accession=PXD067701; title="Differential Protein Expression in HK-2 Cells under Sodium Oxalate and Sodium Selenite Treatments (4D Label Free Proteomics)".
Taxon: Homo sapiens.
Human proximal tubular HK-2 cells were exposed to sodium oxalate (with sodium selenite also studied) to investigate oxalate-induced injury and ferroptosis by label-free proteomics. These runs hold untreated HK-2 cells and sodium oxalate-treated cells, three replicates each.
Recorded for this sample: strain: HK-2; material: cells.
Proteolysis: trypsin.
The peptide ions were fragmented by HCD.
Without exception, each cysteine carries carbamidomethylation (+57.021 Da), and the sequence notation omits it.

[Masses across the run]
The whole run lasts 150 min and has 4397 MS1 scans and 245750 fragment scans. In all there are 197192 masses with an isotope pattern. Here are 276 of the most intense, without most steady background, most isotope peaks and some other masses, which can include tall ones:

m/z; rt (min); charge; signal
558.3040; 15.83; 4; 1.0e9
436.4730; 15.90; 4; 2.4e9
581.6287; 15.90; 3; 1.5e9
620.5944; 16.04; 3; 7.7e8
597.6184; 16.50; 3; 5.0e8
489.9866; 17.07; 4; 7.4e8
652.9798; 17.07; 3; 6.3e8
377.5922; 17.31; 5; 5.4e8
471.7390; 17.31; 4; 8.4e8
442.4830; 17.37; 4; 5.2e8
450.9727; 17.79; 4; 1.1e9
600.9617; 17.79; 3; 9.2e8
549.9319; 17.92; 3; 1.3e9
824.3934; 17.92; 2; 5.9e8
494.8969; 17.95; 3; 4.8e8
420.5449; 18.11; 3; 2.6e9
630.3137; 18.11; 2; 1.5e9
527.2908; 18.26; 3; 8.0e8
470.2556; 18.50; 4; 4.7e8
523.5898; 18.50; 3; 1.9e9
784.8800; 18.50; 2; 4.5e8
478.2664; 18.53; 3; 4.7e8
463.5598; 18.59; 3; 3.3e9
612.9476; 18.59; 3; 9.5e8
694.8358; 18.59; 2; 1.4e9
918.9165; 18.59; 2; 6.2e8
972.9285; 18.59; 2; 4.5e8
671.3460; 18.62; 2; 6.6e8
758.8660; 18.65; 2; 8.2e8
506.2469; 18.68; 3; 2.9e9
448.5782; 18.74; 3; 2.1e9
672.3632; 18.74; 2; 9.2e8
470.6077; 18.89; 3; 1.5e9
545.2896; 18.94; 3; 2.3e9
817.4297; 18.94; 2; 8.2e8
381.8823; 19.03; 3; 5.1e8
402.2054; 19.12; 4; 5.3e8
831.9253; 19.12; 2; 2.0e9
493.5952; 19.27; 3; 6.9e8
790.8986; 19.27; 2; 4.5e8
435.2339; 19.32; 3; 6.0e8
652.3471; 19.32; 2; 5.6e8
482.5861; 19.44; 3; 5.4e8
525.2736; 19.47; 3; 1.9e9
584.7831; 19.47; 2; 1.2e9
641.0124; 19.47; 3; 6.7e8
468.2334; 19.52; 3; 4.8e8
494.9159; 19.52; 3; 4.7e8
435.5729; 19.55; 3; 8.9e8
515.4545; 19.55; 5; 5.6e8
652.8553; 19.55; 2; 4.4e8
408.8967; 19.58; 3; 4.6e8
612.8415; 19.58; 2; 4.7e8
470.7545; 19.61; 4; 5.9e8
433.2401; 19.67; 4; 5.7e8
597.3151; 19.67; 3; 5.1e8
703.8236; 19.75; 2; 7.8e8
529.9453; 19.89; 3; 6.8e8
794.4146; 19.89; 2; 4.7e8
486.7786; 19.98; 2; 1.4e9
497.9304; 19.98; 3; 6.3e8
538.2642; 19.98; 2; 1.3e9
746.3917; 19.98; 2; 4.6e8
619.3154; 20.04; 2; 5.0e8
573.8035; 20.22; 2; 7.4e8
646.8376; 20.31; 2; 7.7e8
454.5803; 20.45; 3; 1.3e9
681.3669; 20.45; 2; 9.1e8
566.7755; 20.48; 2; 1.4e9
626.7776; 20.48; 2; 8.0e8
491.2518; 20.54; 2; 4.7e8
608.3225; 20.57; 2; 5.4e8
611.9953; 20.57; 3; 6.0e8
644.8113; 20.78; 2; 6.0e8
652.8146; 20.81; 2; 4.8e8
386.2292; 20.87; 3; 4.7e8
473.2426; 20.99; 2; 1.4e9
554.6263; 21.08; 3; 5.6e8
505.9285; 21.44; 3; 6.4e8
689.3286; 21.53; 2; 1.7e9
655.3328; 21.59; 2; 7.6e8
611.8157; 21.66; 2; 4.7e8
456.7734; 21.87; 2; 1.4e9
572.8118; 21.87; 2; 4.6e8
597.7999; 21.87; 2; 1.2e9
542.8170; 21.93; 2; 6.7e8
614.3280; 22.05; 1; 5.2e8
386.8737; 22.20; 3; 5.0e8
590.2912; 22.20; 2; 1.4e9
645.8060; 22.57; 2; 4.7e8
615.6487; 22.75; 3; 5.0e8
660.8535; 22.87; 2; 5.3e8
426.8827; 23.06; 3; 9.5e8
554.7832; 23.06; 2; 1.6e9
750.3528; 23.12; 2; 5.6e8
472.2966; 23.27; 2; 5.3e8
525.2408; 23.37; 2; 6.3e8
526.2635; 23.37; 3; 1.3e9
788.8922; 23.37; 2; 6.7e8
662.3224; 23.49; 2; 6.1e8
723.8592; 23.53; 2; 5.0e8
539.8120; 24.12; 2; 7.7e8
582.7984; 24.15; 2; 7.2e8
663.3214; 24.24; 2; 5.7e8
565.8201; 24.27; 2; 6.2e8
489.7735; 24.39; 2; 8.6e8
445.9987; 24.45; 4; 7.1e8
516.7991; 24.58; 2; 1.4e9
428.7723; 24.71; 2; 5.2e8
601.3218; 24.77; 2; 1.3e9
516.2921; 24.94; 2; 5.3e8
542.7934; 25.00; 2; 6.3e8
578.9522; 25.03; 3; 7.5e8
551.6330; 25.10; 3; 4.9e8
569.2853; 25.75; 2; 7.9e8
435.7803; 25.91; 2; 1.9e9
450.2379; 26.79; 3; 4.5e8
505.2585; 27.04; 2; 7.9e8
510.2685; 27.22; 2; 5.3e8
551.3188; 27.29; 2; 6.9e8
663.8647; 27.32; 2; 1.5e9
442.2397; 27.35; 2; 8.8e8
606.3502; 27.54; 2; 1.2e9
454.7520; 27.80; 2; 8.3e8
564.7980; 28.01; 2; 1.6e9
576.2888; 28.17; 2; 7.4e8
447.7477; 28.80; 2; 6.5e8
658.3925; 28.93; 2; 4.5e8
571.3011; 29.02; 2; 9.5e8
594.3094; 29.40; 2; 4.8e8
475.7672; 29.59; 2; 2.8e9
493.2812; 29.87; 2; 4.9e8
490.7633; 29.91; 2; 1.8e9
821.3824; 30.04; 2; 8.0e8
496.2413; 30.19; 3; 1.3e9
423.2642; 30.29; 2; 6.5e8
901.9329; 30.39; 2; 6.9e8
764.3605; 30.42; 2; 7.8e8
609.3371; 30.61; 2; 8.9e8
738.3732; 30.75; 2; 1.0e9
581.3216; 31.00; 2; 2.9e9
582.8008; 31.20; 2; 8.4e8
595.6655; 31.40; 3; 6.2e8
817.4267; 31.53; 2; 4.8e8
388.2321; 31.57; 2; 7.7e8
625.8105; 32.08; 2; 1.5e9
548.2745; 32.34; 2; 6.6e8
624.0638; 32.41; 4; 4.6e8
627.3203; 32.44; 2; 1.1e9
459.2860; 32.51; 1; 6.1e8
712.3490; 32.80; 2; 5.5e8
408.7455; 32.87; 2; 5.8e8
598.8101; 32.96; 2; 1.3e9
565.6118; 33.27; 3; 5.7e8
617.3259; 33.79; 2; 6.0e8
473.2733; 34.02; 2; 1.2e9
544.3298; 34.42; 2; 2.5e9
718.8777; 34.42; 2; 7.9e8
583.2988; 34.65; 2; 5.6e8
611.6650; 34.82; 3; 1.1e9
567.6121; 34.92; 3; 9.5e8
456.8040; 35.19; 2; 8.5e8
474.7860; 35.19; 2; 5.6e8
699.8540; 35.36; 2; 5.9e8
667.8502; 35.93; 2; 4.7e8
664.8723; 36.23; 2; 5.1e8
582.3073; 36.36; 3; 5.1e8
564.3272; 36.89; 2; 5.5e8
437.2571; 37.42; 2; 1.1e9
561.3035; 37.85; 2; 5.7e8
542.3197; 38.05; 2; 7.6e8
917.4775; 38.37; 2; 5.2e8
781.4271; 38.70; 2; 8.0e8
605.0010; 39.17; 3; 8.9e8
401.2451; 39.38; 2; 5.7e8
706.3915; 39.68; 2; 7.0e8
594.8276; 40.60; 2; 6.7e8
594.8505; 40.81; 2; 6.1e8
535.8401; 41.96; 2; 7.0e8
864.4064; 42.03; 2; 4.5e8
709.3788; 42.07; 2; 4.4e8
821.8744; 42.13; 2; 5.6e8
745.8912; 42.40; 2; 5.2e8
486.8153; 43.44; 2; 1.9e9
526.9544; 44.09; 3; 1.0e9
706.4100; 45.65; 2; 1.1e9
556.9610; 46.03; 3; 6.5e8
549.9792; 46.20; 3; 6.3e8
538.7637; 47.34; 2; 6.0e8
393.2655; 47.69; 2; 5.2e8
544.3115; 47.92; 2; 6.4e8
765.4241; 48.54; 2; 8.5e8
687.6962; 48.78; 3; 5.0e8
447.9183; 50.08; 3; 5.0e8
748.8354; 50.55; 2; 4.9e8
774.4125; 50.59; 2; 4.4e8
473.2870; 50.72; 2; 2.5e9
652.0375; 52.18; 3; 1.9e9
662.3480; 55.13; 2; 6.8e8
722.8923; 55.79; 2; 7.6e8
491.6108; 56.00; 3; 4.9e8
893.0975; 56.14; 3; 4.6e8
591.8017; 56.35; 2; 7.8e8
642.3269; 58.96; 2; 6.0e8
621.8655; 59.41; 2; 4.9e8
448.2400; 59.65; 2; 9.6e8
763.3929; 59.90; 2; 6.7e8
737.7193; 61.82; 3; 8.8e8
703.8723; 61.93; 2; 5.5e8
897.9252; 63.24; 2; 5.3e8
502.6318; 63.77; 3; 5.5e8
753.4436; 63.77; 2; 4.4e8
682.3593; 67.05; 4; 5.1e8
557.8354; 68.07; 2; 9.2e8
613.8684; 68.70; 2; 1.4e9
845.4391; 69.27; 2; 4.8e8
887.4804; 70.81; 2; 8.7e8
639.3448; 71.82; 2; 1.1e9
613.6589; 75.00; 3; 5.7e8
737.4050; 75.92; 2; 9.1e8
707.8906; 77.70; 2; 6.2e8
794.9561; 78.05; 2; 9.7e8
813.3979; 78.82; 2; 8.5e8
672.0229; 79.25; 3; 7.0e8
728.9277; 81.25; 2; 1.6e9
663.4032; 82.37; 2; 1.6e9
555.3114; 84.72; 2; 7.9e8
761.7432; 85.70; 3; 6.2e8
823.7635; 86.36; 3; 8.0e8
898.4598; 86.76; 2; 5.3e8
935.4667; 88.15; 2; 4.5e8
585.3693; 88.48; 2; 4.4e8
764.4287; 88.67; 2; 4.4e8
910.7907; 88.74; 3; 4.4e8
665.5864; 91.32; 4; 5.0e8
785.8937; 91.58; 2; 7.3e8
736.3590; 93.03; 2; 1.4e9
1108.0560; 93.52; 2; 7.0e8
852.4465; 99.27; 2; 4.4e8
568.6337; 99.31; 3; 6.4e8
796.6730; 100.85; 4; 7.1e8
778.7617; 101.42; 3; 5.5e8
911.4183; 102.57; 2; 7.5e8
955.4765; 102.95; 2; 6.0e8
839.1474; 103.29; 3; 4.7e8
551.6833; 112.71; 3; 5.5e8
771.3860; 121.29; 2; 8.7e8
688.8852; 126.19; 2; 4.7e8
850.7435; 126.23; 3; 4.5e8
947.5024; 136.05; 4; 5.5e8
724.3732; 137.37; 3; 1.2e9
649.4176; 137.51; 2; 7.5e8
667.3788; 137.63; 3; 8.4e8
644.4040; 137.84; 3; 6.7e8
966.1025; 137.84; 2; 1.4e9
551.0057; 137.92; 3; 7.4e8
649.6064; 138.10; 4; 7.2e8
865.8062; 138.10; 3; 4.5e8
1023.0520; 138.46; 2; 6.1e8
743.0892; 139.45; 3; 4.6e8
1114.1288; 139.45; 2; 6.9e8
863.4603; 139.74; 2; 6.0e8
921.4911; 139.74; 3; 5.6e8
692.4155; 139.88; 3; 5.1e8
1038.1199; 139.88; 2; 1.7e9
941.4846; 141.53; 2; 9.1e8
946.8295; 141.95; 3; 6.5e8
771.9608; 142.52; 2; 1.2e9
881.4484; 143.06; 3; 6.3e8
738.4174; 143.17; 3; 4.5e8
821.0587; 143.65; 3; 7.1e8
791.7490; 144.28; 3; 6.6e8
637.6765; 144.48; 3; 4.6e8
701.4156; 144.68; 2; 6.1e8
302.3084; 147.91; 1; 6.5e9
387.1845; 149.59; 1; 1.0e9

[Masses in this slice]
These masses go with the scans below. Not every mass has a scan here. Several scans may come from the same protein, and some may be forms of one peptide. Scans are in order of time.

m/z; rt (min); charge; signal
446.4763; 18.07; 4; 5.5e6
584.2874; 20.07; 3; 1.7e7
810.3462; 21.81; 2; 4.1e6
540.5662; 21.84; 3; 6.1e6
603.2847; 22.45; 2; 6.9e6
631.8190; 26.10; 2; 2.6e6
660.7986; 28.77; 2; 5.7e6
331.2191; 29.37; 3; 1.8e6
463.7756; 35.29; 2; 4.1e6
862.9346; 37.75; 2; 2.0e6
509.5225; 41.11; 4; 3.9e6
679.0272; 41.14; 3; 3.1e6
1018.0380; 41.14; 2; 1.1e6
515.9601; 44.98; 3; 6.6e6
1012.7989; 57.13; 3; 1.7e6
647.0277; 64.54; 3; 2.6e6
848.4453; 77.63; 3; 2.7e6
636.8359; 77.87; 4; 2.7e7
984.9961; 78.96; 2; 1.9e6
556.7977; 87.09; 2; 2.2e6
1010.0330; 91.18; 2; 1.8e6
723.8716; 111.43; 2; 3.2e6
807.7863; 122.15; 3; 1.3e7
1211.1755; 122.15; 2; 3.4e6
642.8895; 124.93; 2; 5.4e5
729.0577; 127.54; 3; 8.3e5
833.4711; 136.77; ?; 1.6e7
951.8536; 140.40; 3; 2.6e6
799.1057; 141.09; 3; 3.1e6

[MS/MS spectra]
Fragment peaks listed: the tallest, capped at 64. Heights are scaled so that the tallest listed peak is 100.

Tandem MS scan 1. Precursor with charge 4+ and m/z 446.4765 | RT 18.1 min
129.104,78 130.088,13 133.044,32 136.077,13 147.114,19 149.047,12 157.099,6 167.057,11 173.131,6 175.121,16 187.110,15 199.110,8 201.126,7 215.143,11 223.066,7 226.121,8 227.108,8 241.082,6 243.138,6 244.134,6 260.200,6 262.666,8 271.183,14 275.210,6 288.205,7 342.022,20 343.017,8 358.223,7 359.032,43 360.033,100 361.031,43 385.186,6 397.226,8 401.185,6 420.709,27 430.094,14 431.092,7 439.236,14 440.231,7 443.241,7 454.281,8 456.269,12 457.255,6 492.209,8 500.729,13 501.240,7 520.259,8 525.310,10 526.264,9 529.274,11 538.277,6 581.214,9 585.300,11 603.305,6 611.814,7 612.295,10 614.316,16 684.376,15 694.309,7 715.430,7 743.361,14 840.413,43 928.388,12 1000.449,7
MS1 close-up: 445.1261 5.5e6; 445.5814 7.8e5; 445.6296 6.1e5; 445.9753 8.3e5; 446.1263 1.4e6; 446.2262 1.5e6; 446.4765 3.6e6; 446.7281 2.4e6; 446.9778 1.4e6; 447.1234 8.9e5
Peptide matches: {"VKNNIDVCPECGHLK": "firm"}
Protein: Large ribosomal subunit protein bL32m (MRPL32, Q9BYC8)
Annotation: 147.114 is y1, 260.200 is y2, 454.281 is y4, 614.316 is y5, 743.361 is y6, 840.413 is y7, 420.709 is y7²⁺, 1000.449 is y8, 500.729 is y8²⁺, 684.376 is b6, 585.300 is b10²⁺, 129.104 is y1-H2O, 130.088 is y1-NH3, 492.209 is y8-NH3²⁺, 439.236 is b4-NH3, 694.309 is int PECGHL, 133.044 is C(cam) immonium

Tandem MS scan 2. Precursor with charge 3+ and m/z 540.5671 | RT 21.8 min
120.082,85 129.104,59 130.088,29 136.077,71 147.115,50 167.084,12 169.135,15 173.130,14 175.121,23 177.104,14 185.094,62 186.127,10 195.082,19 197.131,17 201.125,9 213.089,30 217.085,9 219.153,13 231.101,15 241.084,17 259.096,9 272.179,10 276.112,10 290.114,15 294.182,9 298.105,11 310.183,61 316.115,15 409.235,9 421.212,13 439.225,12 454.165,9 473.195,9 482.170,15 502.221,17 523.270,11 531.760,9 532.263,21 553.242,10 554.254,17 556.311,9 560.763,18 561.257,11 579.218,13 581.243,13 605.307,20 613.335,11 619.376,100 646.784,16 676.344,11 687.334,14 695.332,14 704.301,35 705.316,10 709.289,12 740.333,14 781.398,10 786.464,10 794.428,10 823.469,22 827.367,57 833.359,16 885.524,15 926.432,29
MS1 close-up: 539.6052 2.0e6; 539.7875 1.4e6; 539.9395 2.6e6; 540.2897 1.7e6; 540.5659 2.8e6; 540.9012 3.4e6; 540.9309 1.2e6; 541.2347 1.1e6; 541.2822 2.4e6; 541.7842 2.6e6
Peptide matches: {"DPDGDGHVSWDEYK": "firm"}
Protein: 45 kDa calcium-binding protein (SDF4, Q9BRK5)
Annotation: 147.115 is y1, 310.183 is y2, 439.225 is y3, 554.254 is y4, 740.333 is y5, 827.367 is y6, 926.432 is y7, 560.763 is y9²⁺, 646.784 is y11²⁺, 704.301 is y12²⁺, 502.221 is y13³⁺, 213.089 is b2, 129.104 is y1-H2O, 130.088 is y1-NH3, 421.212 is y3-H2O, 185.094 is a2, 579.218 is int PDGDGH, 136.077 is Y immonium

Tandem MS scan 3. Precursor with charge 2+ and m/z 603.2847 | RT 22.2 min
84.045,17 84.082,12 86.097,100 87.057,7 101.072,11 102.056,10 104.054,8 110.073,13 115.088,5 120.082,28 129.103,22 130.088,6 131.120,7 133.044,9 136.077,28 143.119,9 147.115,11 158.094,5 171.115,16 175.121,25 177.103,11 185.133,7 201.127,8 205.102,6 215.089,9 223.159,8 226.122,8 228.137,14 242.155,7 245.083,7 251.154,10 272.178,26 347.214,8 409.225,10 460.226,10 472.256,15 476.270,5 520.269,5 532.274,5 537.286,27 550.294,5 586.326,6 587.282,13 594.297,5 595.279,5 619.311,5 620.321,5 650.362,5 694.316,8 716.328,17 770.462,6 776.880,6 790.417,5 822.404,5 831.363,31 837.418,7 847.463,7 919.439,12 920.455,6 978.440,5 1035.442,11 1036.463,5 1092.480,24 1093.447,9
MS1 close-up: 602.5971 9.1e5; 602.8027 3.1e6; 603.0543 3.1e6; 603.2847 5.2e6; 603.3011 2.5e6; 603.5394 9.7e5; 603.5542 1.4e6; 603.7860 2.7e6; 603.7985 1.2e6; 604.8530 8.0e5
Peptide matches: {"LGGFDEDAEPR": "firm"}
Protein: 45 kDa calcium-binding protein (SDF4, Q9BRK5)
Annotation: 175.121 is y1, 272.178 is y2, 472.256 is y4, 587.282 is y5, 716.328 is y6, 831.363 is y7, 1035.442 is y9, 1092.480 is y10, 171.115 is b2, 228.137 is b3, 158.094 is y1-NH3, 143.119 is a2, 84.045 is E-H2O immonium, 86.097 is L/I immonium, 102.056 is E immonium, 120.082 is F immonium

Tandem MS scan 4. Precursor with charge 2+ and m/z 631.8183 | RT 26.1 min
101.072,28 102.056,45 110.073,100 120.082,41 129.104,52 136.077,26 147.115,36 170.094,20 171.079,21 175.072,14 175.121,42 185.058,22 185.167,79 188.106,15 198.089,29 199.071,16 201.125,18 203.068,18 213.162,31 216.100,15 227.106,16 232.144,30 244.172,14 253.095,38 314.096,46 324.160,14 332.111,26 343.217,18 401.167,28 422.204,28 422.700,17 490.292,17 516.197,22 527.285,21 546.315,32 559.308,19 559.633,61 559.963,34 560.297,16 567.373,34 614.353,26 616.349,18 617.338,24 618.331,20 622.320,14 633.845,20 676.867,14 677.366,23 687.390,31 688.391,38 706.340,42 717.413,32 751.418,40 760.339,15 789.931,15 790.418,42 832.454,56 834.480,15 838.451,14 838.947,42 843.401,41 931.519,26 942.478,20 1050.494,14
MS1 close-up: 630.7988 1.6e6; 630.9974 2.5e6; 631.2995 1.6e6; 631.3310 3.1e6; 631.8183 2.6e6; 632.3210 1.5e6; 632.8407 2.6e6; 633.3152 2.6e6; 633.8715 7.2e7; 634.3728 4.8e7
Peptide matches: {"DSEVDGGITLEK": "firm"}
Protein: Two pore channel protein 1 (TPCN1, Q9ULQ1)
Annotation: 147.115 is y1, 490.292 is y4, 717.413 is y7, 832.454 is y8, 931.519 is y9, 203.068 is b2, 332.111 is b3, 129.104 is y1-H2O, 185.058 is b2-H2O, 314.096 is b3-H2O, 175.072 is a2, 102.056 is E immonium

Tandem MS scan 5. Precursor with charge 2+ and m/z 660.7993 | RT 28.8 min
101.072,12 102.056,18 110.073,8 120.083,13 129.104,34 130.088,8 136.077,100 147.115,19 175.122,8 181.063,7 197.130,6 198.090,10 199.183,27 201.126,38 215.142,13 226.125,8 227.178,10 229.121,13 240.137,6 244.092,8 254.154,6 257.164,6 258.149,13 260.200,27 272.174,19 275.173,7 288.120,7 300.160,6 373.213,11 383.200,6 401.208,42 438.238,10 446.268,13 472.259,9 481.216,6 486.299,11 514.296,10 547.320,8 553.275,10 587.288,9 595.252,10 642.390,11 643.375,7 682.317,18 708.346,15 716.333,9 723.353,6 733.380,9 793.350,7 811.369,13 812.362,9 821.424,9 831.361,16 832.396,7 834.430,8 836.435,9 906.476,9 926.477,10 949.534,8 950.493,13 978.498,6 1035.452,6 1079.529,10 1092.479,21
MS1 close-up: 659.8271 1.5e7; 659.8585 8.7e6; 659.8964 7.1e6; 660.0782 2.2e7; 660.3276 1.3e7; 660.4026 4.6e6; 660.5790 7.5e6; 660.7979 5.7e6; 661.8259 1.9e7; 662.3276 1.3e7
Relative to scan 3, the neutral mass is about 115.03 Da heavier. The peaks in common include that scan's y1, y2, y4, y5, y6, y7, y9 and y10.
Peptide matches: {"DLGGFDEDAEPR": "firm"}
Protein: 45 kDa calcium-binding protein (SDF4, Q9BRK5)
Annotation: 175.122 is y1, 272.174 is y2, 472.259 is y4, 587.288 is y5, 716.333 is y6, 831.361 is y7, 1035.452 is y9, 1092.479 is y10, 229.121 is b2, 201.126 is a2, 258.149 is a3, 102.056 is E immonium, 120.083 is F immonium

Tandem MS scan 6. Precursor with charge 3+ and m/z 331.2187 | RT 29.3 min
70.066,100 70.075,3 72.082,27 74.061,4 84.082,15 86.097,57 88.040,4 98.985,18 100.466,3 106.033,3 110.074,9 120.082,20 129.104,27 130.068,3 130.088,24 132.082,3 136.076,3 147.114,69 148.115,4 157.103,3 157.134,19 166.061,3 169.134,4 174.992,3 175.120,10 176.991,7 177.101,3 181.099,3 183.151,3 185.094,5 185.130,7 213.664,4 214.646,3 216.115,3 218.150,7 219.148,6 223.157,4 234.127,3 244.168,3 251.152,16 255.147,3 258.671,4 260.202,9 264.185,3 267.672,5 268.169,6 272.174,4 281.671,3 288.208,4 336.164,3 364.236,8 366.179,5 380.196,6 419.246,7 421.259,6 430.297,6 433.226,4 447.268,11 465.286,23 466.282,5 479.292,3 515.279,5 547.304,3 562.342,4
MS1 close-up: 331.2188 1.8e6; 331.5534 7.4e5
Peptide matches: {"LHLTPVAIK": "good"}
Protein: Small ribosomal subunit protein mS35 (MRPS35, P82673)
Annotation: 147.114 is y1, 74.061 is y1²⁺, 260.202 is y2, 430.297 is y4, 264.185 is y5²⁺, 251.152 is b2, 364.236 is b3, 465.286 is b4, 562.342 is b5, 281.671 is b5²⁺, 129.104 is y1-H2O, 130.088 is y1-NH3, 447.268 is b4-H2O, 223.157 is a2, 157.134 is int AI-CO, 185.130 is int AI, 268.169 is int PVA, 70.066 is P immonium, 72.082 is V immonium, 84.082 is K-NH3 immonium, 86.097 is L/I immonium, 110.074 is H immonium

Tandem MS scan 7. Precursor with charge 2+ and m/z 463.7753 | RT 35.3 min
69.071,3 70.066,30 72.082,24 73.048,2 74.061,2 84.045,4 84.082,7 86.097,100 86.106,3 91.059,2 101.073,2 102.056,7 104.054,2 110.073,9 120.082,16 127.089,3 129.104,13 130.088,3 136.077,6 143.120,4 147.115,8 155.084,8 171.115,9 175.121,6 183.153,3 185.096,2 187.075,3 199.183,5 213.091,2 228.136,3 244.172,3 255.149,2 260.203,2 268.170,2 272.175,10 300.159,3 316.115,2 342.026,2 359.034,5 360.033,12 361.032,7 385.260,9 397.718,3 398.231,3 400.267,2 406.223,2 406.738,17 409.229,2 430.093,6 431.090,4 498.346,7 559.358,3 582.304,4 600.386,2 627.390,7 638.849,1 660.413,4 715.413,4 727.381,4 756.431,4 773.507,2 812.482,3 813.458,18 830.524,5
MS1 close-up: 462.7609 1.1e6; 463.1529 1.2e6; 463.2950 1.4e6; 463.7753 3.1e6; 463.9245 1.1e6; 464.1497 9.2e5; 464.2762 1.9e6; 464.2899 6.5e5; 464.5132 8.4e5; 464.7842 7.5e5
Peptide matches: {"LGEPIELR": "good"}
Protein: Macrophage-expressed gene 1 protein (MPEG1, Q2M385)
Annotation: 175.121 is y1, 627.390 is y5, 756.431 is y6, 813.458 is y7, 171.115 is b2, 300.159 is b3, 143.120 is a2, 70.066 is P immonium, 84.045 is E-H2O immonium, 86.097 is L/I immonium, 102.056 is E immonium

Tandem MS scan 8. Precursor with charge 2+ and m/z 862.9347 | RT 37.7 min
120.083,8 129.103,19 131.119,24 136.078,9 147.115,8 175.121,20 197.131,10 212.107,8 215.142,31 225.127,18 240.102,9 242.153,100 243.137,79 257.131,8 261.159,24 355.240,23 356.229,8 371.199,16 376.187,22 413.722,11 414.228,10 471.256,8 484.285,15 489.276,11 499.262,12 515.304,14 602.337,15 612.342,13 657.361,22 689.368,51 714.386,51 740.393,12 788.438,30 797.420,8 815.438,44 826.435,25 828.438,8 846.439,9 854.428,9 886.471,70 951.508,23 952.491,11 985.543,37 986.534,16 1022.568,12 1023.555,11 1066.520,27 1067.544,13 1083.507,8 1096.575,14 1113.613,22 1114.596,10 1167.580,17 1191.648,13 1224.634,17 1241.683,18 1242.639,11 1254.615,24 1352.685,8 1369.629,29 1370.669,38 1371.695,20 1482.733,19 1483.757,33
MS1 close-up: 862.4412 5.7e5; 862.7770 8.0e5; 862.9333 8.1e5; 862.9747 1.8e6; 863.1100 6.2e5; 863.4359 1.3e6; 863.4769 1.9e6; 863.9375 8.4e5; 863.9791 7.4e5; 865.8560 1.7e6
Peptide matches: {"IEIDSTDYVSSGPSVR": "firm"}
Protein: Small ribosomal subunit protein mS35 (MRPS35, P82673)
Annotation: 175.121 is y1, 515.304 is y5, 602.337 is y6, 689.368 is y7, 788.438 is y8, 951.508 is y9, 1066.520 is y10, 1167.580 is y11, 1254.615 is y12, 1369.629 is y13, 1482.733 is y14, 243.137 is b2, 356.229 is b3, 471.256 is b4, 225.127 is b2-H2O, 215.142 is a2, 854.428 is p-NH3²⁺, 136.078 is Y immonium

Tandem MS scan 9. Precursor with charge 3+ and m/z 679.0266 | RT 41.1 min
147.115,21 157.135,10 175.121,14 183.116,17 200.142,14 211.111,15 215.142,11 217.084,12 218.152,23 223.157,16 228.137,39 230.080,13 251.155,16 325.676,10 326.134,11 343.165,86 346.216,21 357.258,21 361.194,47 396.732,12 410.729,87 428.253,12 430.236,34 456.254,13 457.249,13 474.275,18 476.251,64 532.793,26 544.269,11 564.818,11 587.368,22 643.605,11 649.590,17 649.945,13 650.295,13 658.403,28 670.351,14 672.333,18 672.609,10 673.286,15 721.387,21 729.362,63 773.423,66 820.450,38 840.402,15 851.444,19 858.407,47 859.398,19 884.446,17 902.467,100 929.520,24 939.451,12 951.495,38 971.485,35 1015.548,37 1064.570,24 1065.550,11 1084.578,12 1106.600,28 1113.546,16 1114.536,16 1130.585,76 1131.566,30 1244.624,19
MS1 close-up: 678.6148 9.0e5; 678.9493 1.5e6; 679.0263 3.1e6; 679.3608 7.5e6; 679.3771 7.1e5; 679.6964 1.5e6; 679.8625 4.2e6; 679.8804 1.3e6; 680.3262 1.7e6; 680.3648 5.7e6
Peptide matches: {"NRHEIAVMLLEGGANPDAK": "firm"}
Protein: 26S proteasome non-ATPase regulatory subunit 10 (PSMD10, O75832)
Annotation: 147.115 is y1, 218.152 is y2, 430.236 is y4, 672.333 is y7, 729.362 is y8, 858.407 is y9, 971.485 is y10, 1084.578 is y11, 325.676 is b5²⁺, 721.387 is b6, 361.194 is b6²⁺, 820.450 is b7, 410.729 is b7²⁺, 951.495 is b8, 476.251 is b8²⁺, 1064.570 is b9, 532.793 is b9²⁺, 200.142 is y2-H2O, 840.402 is y9-H2O
Probable co-eluting peptide: LNDLEDALQQAK (2+), giving 228.137 is b2, 343.165 is b3, 456.254 is b4, 474.275 is y4, 773.423 is y7, 884.446 is b8, 902.467 is y8, 1015.548 is y9, 1130.585 is y10, 1244.624 is y11

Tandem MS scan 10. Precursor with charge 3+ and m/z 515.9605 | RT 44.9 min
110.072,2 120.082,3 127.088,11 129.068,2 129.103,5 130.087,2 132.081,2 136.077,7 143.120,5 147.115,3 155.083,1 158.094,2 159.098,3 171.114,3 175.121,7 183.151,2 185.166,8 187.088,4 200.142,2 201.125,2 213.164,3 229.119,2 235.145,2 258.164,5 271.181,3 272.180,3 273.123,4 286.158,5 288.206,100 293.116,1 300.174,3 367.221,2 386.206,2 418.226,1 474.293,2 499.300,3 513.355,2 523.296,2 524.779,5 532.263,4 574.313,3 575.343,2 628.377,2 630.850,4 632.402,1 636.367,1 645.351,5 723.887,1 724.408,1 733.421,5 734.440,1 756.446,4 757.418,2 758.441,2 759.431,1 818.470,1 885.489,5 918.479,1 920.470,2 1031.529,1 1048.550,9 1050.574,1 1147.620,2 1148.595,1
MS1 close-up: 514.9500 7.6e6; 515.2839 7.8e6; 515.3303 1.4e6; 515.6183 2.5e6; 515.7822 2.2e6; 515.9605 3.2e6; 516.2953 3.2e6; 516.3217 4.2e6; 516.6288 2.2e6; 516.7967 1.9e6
Peptide matches: {"VWLVYEQDRPLK": "firm"}
Protein: Phosphatidylethanolamine-binding protein 1 (PEBP1, P30086)
Annotation: 147.115 is y1, 513.355 is y4, 628.377 is y5, 756.446 is y6, 885.489 is y7, 1048.550 is y8, 524.779 is y8²⁺, 1147.620 is y9, 574.313 is y9²⁺, 630.850 is y10²⁺, 723.887 is y11²⁺, 286.158 is b2, 918.479 is b7, 129.103 is y1-H2O, 130.087 is y1-NH3, 1031.529 is y8-NH3, 258.164 is a2, 136.077 is Y immonium

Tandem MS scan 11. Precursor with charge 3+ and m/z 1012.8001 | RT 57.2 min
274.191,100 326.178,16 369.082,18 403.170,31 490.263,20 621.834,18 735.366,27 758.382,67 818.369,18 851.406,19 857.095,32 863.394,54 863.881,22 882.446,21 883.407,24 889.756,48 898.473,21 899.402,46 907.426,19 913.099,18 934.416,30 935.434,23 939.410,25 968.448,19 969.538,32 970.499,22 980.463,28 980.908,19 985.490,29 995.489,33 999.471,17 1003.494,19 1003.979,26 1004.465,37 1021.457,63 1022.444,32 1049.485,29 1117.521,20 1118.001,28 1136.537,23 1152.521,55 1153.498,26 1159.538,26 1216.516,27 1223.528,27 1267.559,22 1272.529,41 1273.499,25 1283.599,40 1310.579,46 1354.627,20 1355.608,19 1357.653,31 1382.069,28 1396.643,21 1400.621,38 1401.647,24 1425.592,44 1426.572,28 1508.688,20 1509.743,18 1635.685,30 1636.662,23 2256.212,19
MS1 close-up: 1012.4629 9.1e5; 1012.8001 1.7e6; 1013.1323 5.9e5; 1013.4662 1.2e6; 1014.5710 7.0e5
Peptide matches: {"AGQDMGLEHGFEKPLDSAMSAEEDTDVR isolated at M+1": "good"}
Protein: M-phase phosphoprotein 8 (MPHOSPH8, Q99549)
Annotation: 274.191 is y2, 490.263 is y4, 934.416 is y8, 1021.457 is y9, 1223.528 is y11, 1310.579 is y12, 1425.592 is y13, 1635.685 is y15, 818.369 is y15²⁺, 1117.521 is y20²⁺, 939.410 is b9, 1272.529 is b12, 1400.621 is b13, 863.394 is b16²⁺

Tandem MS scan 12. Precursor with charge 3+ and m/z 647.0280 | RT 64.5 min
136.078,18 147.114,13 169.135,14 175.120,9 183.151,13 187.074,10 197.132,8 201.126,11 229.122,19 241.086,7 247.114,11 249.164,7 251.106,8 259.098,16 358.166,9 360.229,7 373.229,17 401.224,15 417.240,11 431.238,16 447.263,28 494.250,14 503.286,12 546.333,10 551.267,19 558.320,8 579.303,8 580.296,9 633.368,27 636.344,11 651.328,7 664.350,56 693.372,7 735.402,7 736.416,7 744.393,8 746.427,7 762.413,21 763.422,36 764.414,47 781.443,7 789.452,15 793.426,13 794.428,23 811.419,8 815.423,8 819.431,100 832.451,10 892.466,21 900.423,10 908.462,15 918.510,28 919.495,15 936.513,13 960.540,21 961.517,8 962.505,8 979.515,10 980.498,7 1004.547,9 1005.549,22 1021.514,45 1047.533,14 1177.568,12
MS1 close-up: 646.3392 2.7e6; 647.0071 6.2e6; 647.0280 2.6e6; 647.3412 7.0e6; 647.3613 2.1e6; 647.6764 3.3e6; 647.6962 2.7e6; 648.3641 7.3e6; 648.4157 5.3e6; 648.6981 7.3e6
Peptide matches: {"GGQTHLGLPVFNTVK[Carbamyl]EAK": "speculative", "GGQTHLGLPVFNTVKEAK[Carbamyl]": "speculative"}
Protein: Succinate--CoA ligase [ADP/GDP-forming] subunit alpha, mitochondrial (SUCLG1, P53597), if the peptide is right
Annotation (best match): 147.114 is y1, 832.451 is y7, 979.515 is y8, 651.328 is b7, 764.414 is b8, 431.238 is b9²⁺, 960.540 is b10, 201.126 is y2-NH3, 815.423 is y7-NH3, 961.517 is y8-H2O, 962.505 is y8-NH3, 789.452 is y14-H2O²⁺, 736.416 is a8

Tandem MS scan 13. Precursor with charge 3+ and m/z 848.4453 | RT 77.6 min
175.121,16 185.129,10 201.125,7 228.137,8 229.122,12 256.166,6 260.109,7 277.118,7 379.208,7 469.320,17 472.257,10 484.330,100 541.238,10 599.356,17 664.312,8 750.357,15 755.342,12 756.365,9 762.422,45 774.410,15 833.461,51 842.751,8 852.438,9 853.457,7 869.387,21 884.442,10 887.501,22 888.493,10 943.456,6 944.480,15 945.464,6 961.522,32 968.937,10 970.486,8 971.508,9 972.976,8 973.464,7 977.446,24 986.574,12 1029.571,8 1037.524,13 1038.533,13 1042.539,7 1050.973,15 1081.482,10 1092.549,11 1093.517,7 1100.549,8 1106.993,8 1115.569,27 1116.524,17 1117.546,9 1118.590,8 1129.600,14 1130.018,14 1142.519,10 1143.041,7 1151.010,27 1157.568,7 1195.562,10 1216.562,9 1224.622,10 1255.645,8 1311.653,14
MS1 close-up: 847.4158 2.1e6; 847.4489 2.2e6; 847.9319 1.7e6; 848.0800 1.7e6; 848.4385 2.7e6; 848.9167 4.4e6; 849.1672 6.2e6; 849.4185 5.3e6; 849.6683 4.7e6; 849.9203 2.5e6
Peptide matches: {"LNEELKVDEETQEVLENLKDR": "good"}
Protein: 45 kDa calcium-binding protein (SDF4, Q9BRK5)
Annotation: 175.121 is y1, 774.410 is y6, 887.501 is y7, 986.574 is y8, 228.137 is b2, 1118.590 is b19-H2O²⁺

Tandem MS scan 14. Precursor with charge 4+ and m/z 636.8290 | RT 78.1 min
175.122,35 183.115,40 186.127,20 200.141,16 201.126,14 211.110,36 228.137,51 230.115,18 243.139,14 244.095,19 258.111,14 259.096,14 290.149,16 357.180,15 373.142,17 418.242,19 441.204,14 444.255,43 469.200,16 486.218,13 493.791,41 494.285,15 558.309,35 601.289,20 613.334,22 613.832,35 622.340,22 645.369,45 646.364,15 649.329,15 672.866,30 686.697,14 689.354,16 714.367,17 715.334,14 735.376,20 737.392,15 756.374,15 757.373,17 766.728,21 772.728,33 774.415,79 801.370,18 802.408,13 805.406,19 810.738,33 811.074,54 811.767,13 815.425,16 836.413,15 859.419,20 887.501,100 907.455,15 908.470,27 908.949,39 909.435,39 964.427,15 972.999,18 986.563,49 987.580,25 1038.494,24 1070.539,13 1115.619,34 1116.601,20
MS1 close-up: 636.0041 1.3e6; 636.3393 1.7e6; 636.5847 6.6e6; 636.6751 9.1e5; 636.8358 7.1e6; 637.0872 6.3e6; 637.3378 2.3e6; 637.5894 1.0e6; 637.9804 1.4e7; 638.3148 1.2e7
Peptide matches: {"LNEELKVDEETQEVLENLKDR isolated at M+1": "fair"}
Protein: 45 kDa calcium-binding protein (SDF4, Q9BRK5), if the peptide is right
Annotation: 175.122 is y1, 290.149 is y2, 418.242 is y3, 645.369 is y5, 774.415 is y6, 887.501 is y7, 444.255 is y7²⁺, 986.563 is y8, 493.791 is y8²⁺, 1115.619 is y9, 558.309 is y9²⁺, 622.340 is y10²⁺, 672.866 is y11²⁺, 737.392 is y12²⁺, 859.419 is y14²⁺, 908.949 is y15²⁺, 972.999 is y16²⁺, 686.697 is y17³⁺, 772.728 is y19³⁺, 810.738 is y20³⁺, 228.137 is b2, 357.180 is b3, 486.218 is b4, 1070.539 is b9, 757.373 is y6-NH3, 613.334 is y10-H2O²⁺, 613.832 is y10-NH3²⁺, 211.110 is b2-NH3, 469.200 is b4-NH3, 200.141 is a2, 230.115 is int TQ, 244.095 is int NE, 258.111 is int QE, 259.096 is int EE, 811.074 is y20³⁺ isotope

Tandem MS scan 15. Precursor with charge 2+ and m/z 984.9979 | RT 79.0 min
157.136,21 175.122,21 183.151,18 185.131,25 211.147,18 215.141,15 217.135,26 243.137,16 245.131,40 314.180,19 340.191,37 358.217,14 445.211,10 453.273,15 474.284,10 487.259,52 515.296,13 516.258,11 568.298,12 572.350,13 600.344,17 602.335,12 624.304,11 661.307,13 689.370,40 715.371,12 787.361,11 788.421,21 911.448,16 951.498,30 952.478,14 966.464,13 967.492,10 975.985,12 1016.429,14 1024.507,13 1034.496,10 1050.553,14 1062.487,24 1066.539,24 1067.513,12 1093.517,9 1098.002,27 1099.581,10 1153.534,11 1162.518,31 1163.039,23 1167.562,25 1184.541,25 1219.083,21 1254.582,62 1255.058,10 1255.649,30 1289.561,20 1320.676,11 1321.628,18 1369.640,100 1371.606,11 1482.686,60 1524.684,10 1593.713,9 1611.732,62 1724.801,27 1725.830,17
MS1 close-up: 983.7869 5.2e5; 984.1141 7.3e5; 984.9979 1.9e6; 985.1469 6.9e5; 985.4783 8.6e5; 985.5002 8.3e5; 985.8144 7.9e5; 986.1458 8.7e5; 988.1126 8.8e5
Against scan 8, the neutral mass is about 244.13 Da heavier. The peaks in common include that scan's y5, y6, y7, y8, y9, y10, y11 and y13. Shifted by that mass: scan 8's b2 to 487.259 (b4 here), b3 to 600.344 (b5 here), b4 to 715.371 (b6 here).
Peptide matches: {"FPIEIDSTDYVSSGPSVR": "firm"}
Protein: Small ribosomal subunit protein mS35 (MRPS35, P82673)
Annotation: 175.122 is y1, 515.296 is y5, 602.335 is y6, 689.370 is y7, 788.421 is y8, 951.498 is y9, 1066.539 is y10, 1167.562 is y11, 1254.582 is y12, 1369.640 is y13, 1482.686 is y14, 1611.732 is y15, 1724.801 is y16, 911.448 is y17²⁺, 245.131 is b2, 358.217 is b3, 487.259 is b4, 600.344 is b5, 715.371 is b6, 1593.713 is y15-H2O, 217.135 is a2, 572.350 is a5, 975.985 is p-H2O²⁺, 183.151 is int PI-CO, 211.147 is int PI, 215.141 is int IE-CO, 243.137 is int IE, 340.191 is int PIE, 453.273 is int PIEI, 568.298 is int PIEID

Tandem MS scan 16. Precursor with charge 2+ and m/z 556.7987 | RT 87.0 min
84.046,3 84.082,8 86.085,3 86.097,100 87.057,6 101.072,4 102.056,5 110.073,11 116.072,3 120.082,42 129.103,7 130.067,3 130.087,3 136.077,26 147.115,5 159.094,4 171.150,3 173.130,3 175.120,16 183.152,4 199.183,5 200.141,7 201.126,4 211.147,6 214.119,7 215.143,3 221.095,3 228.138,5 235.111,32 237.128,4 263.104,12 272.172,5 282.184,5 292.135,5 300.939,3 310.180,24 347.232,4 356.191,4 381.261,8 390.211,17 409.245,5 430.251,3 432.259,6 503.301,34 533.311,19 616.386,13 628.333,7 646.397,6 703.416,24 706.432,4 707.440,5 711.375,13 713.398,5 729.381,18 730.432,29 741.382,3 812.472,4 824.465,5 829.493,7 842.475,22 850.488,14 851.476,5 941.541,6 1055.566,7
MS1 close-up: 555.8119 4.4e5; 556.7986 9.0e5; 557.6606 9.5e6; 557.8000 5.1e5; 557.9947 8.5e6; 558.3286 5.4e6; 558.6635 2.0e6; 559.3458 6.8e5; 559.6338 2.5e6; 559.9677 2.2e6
Peptide matches: unidentified

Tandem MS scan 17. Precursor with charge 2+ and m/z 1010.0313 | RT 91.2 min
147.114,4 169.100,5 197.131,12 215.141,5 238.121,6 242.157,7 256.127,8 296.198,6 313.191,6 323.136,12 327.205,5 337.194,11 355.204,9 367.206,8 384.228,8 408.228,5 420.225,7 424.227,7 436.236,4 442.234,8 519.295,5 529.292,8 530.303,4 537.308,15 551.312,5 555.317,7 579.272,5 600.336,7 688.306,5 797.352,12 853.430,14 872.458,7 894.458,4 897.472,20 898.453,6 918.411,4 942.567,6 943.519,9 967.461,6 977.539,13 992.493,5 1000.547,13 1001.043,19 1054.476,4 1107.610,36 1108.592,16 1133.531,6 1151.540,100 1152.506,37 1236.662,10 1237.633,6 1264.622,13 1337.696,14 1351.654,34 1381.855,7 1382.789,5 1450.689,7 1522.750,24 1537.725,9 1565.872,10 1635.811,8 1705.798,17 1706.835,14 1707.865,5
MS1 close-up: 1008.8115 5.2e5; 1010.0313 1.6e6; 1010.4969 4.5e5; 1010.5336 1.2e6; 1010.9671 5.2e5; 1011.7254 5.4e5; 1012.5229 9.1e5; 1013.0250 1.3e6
Peptide matches: {"LTVPASVSLPSGISMDTESK": "firm"}
Protein: Zinc finger protein 384 (ZNF384, Q8TF68)
Annotation: 147.114 is y1, 579.272 is y5, 797.352 is y7, 967.461 is y9, 1054.476 is y10, 1151.540 is y11, 1264.622 is y12, 1351.654 is y13, 1537.725 is y15, 853.430 is y17²⁺, 215.141 is b2, 1133.531 is y11-H2O, 894.458 is y18-NH3²⁺, 197.131 is b2-H2O, 296.198 is b3-H2O, 551.312 is b6-H2O, 1001.043 is p-H2O²⁺, 355.204 is int VPAS, 442.234 is int PASVS, 555.317 is int PASVSL

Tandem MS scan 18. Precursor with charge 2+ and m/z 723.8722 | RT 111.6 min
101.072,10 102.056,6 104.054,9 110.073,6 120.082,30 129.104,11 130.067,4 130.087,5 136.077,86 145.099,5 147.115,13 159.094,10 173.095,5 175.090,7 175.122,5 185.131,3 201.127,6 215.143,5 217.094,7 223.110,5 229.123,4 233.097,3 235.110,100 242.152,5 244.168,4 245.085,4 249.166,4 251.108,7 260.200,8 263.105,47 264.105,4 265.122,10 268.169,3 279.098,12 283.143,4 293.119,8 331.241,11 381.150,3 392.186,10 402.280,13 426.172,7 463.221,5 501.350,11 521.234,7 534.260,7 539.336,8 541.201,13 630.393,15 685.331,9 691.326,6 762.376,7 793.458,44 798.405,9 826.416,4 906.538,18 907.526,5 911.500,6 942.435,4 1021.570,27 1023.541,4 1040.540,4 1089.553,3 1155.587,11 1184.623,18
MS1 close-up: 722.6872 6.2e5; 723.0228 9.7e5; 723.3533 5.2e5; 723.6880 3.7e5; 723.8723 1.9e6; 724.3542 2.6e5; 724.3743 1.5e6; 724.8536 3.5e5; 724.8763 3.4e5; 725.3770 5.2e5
Peptide matches: {"DFYDIYEVAALK": "firm"}
Protein: Two pore channel protein 1 (TPCN1, Q9ULQ1)
Annotation: 147.115 is y1, 260.200 is y2, 331.241 is y3, 402.280 is y4, 501.350 is y5, 630.393 is y6, 793.458 is y7, 906.538 is y8, 1021.570 is y9, 1184.623 is y10, 263.105 is b2, 426.172 is b3, 541.201 is b4, 129.104 is y1-H2O, 130.087 is y1-NH3, 235.110 is a2, 185.131 is int AL, 201.127 is int DI-CO, 229.123 is int DI, 242.152 is int VAA, 265.122 is int YE-CO, 293.119 is int YE, 392.186 is int YDI, 463.221 is int YEVA, 521.234 is int DIYE, 102.056 is E immonium, 120.082 is F immonium, 136.077 is Y immonium

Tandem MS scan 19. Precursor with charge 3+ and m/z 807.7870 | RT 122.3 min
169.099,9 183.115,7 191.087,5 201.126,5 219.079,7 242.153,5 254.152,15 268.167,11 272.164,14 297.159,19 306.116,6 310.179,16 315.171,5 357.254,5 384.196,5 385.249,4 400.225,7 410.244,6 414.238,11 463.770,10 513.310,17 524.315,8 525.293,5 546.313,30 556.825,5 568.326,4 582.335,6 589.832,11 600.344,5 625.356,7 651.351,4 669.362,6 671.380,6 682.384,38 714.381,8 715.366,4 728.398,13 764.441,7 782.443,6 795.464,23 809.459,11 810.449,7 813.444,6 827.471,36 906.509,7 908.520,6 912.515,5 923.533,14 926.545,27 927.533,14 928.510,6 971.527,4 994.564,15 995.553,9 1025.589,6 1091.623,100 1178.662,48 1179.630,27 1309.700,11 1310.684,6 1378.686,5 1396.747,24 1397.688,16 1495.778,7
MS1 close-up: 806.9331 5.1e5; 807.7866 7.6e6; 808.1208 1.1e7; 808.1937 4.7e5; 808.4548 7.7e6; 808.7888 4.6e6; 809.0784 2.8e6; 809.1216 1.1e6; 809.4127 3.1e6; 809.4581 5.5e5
Peptide matches: {"ISALQSAGVVVSMSPAQLGTTIYK": "firm"}
Protein: Succinate--CoA ligase [ADP/GDP-forming] subunit alpha, mitochondrial (SUCLG1, P53597)
Annotation: 310.179 is y2, 524.315 is y4, 625.356 is y5, 682.384 is y6, 795.464 is y7, 923.533 is y8, 994.564 is y9, 1091.623 is y10, 546.313 is y10²⁺, 1178.662 is y11, 589.832 is y11²⁺, 1309.700 is y12, 1396.747 is y13, 1495.778 is y14, 201.126 is b2, 272.164 is b3, 385.249 is b4, 513.310 is b5, 600.344 is b6, 671.380 is b7, 728.398 is b8, 827.471 is b9, 926.545 is b10, 906.509 is y8-NH3, 183.115 is b2-H2O, 254.152 is b3-H2O, 582.335 is b6-H2O, 809.459 is b9-H2O, 810.449 is b9-NH3, 908.520 is b10-H2O, 357.254 is a4, 169.099 is int PA, 242.153 is int LQ, 297.159 is int PAQ, 306.116 is int SMS, 315.171 is int SAGV, 400.225 is int SALQ, 410.244 is int PAQL

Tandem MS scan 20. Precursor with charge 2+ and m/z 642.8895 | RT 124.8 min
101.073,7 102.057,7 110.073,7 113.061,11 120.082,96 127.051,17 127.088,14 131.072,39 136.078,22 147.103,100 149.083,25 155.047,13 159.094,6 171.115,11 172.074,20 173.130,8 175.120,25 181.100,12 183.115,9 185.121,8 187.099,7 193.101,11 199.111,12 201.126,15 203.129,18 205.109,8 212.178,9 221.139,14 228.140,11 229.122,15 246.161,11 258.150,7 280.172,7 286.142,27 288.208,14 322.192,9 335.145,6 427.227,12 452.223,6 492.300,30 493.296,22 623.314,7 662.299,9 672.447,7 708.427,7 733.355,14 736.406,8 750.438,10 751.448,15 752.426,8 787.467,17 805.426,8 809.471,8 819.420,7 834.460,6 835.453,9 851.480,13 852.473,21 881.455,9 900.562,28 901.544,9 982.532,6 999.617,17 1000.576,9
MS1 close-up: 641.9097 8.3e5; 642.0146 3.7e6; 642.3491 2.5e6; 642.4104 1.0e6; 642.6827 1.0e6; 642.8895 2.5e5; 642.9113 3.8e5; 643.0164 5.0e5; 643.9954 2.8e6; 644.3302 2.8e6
Peptide matches: {"DGLVLDTLAVIR": "firm"}
Protein: RING finger and SPRY domain-containing protein 1 (RSPRY1, Q96DX4)
Annotation: 175.120 is y1, 288.208 is y2, 672.447 is y6, 787.467 is y7, 900.562 is y8, 999.617 is y9, 286.142 is b3, 155.047 is b2-H2O, 258.150 is a3

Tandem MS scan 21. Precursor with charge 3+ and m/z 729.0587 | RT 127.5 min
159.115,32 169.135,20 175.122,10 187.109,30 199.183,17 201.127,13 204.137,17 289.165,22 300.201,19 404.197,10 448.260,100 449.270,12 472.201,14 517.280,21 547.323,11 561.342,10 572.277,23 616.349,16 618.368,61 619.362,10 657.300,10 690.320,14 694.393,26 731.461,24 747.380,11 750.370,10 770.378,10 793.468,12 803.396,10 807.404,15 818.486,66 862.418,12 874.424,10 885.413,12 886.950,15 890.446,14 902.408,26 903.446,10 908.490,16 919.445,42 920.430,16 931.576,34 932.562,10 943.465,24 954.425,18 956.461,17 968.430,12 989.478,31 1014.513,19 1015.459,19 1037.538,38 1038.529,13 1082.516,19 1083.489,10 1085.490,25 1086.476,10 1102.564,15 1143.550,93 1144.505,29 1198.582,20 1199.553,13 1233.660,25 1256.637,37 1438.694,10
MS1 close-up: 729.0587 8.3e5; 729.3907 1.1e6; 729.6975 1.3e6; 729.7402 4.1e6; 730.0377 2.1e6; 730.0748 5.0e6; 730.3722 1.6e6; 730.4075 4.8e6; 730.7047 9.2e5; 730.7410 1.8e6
Peptide matches: {"SVLISSVSTLLEADLGQHCR": "firm"}
Protein: Unhealthy ribosome biogenesis protein 2 homolog (URB2, Q14146)
Annotation: 175.122 is y1, 472.201 is y3, 657.300 is y5, 770.378 is y6, 885.413 is y7, 956.461 is y8, 1085.490 is y9, 1198.582 is y10, 750.370 is y13²⁺, 886.950 is y16²⁺, 943.465 is y17²⁺, 187.109 is b2, 159.115 is a2

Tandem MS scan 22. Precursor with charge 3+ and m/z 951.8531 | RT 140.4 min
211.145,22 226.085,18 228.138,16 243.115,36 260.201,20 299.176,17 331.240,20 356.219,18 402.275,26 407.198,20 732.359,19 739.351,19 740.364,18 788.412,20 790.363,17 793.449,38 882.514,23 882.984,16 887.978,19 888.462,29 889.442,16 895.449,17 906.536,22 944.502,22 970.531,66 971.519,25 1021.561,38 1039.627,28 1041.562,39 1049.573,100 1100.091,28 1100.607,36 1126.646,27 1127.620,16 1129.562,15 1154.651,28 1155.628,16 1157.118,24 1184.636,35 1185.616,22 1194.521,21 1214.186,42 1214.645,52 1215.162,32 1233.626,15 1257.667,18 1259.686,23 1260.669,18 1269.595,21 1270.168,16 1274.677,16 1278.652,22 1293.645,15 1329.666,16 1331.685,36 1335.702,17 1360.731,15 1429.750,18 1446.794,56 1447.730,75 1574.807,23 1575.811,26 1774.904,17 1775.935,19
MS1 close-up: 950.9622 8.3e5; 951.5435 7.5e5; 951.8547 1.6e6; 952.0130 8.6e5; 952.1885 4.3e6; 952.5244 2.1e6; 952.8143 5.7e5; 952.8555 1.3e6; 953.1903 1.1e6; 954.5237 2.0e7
Relative to scan 18, this peptide measures about 1406.81 Da heavier. The peaks in common include scan 18's y2, y3, y4, y7, y8, y9 and y10.
Peptide matches: {"ALNQNNTPLLSLKDFYDIYEVAALK": "firm"}
Protein: Two pore channel protein 1 (TPCN1, Q9ULQ1)
Annotation: 260.201 is y2, 331.240 is y3, 402.275 is y4, 793.449 is y7, 906.536 is y8, 1021.561 is y9, 1184.636 is y10, 1331.685 is y11, 1574.807 is y13, 1774.904 is y15, 887.978 is y15²⁺, 944.502 is y16²⁺, 1049.573 is y18²⁺, 1100.091 is y19²⁺, 1157.118 is y20²⁺, 299.176 is b3, 739.351 is b7-NH3, 1575.811 is y13 isotope

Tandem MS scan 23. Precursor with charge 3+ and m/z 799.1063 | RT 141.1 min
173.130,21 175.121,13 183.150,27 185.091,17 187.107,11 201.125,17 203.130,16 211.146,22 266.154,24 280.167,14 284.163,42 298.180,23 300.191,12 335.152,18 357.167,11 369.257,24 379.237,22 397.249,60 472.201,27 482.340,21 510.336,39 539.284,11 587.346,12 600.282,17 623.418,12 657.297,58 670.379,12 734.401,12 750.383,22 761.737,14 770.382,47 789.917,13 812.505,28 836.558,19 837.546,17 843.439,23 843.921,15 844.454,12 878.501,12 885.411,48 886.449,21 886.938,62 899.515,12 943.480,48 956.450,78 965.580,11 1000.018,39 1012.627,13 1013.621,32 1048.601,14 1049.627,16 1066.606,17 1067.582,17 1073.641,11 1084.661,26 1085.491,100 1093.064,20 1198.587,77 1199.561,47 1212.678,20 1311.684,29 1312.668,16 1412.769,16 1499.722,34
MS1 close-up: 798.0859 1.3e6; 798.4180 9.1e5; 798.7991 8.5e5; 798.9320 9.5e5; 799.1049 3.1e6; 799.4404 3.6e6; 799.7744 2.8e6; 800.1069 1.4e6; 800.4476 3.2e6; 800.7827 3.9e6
Against scan 21, this peptide measures about 210.14 Da heavier. Shared peaks include that scan's y6, y7, y8, y9, y10, y13²⁺, y16²⁺ and y17²⁺. Moved by the same mass: that scan's b2 to 397.249 (b4 here).
Peptide matches: {"LPSVLISSVSTLLEADLGQHCR": "firm"}
Protein: Unhealthy ribosome biogenesis protein 2 homolog (URB2, Q14146)
Annotation: 175.121 is y1, 335.152 is y2, 600.282 is y4, 657.297 is y5, 770.382 is y6, 885.411 is y7, 956.450 is y8, 1085.491 is y9, 1198.587 is y10, 1311.684 is y11, 1499.722 is y13, 750.383 is y13²⁺, 843.439 is y15²⁺, 886.938 is y16²⁺, 943.480 is y17²⁺, 1000.018 is y18²⁺, 1093.064 is y20²⁺, 211.146 is b2, 298.180 is b3, 397.249 is b4, 510.336 is b5, 623.418 is b6, 280.167 is b3-H2O, 379.237 is b4-H2O, 965.580 is b10-H2O, 1066.606 is b11-H2O, 183.150 is a2, 369.257 is a4, 482.340 is a5, 173.130 is int IS-CO, 201.125 is int IS, 266.154 is int PSV-H2O, 284.163 is int PSV

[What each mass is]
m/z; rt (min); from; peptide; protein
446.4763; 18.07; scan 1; VKNNIDVCPECGHLK; MRPL32
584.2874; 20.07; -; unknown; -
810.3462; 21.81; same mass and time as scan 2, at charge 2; DPDGDGHVSWDEYK; SDF4
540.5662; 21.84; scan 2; DPDGDGHVSWDEYK; SDF4
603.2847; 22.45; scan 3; LGGFDEDAEPR; SDF4
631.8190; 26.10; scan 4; DSEVDGGITLEK; TPCN1
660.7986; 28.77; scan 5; DLGGFDEDAEPR; SDF4
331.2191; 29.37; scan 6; LHLTPVAIK; MRPS35
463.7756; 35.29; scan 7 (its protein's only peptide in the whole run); LGEPIELR; MPEG1 (rests on one peptide)
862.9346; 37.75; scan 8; IEIDSTDYVSSGPSVR; MRPS35
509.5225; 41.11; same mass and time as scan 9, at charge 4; NRHEIAVMLLEGGANPDAK; PSMD10
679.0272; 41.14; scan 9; NRHEIAVMLLEGGANPDAK; PSMD10
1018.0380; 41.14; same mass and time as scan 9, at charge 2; NRHEIAVMLLEGGANPDAK; PSMD10
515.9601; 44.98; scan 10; VWLVYEQDRPLK; PEBP1
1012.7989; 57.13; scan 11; AGQDMGLEHGFEKPLDSAMSAEEDTDVR isolated at M+1; MPHOSPH8
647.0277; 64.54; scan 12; GGQTHLGLPVFNTVK[Carbamyl]EAK (only a guess); SUCLG1, if the peptide is right
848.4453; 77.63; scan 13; LNEELKVDEETQEVLENLKDR; SDF4
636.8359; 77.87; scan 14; LNEELKVDEETQEVLENLKDR isolated at M+1 (uncertain); SDF4, if the peptide is right
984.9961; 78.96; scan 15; FPIEIDSTDYVSSGPSVR; MRPS35
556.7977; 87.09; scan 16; unknown; -
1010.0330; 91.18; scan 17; LTVPASVSLPSGISMDTESK; ZNF384
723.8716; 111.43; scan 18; DFYDIYEVAALK; TPCN1
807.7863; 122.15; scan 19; ISALQSAGVVVSMSPAQLGTTIYK; SUCLG1
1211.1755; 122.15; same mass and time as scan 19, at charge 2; ISALQSAGVVVSMSPAQLGTTIYK; SUCLG1
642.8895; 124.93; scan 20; DGLVLDTLAVIR; RSPRY1
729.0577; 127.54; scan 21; SVLISSVSTLLEADLGQHCR; URB2
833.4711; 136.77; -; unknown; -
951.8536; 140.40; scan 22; ALNQNNTPLLSLKDFYDIYEVAALK; TPCN1
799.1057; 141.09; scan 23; LPSVLISSVSTLLEADLGQHCR; URB2

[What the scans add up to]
- Scans 2, 3, 5 and 13: 4 peptides of 45 kDa calcium-binding protein (SDF4, Q9BRK5). These scans cover residues 86-97, 150-163 and 183-203 of its 362 residues. Scan 14 may belong here too.
- Scans 4, 18 and 22: 3 peptides of Two pore channel protein 1 (TPCN1, Q9ULQ1). These scans cover residues 385-409 and 702-713 of its 816 residues.
- Scans 6, 8 and 15: 3 peptides of Small ribosomal subunit protein mS35 (MRPS35, P82673). These scans cover residues 112-120 and 147-164 of its 323 residues.
- Scans 21 and 23: 2 peptides of Unhealthy ribosome biogenesis protein 2 homolog (URB2, Q14146). These scans cover residues 1112-1133 of its 1524 residues.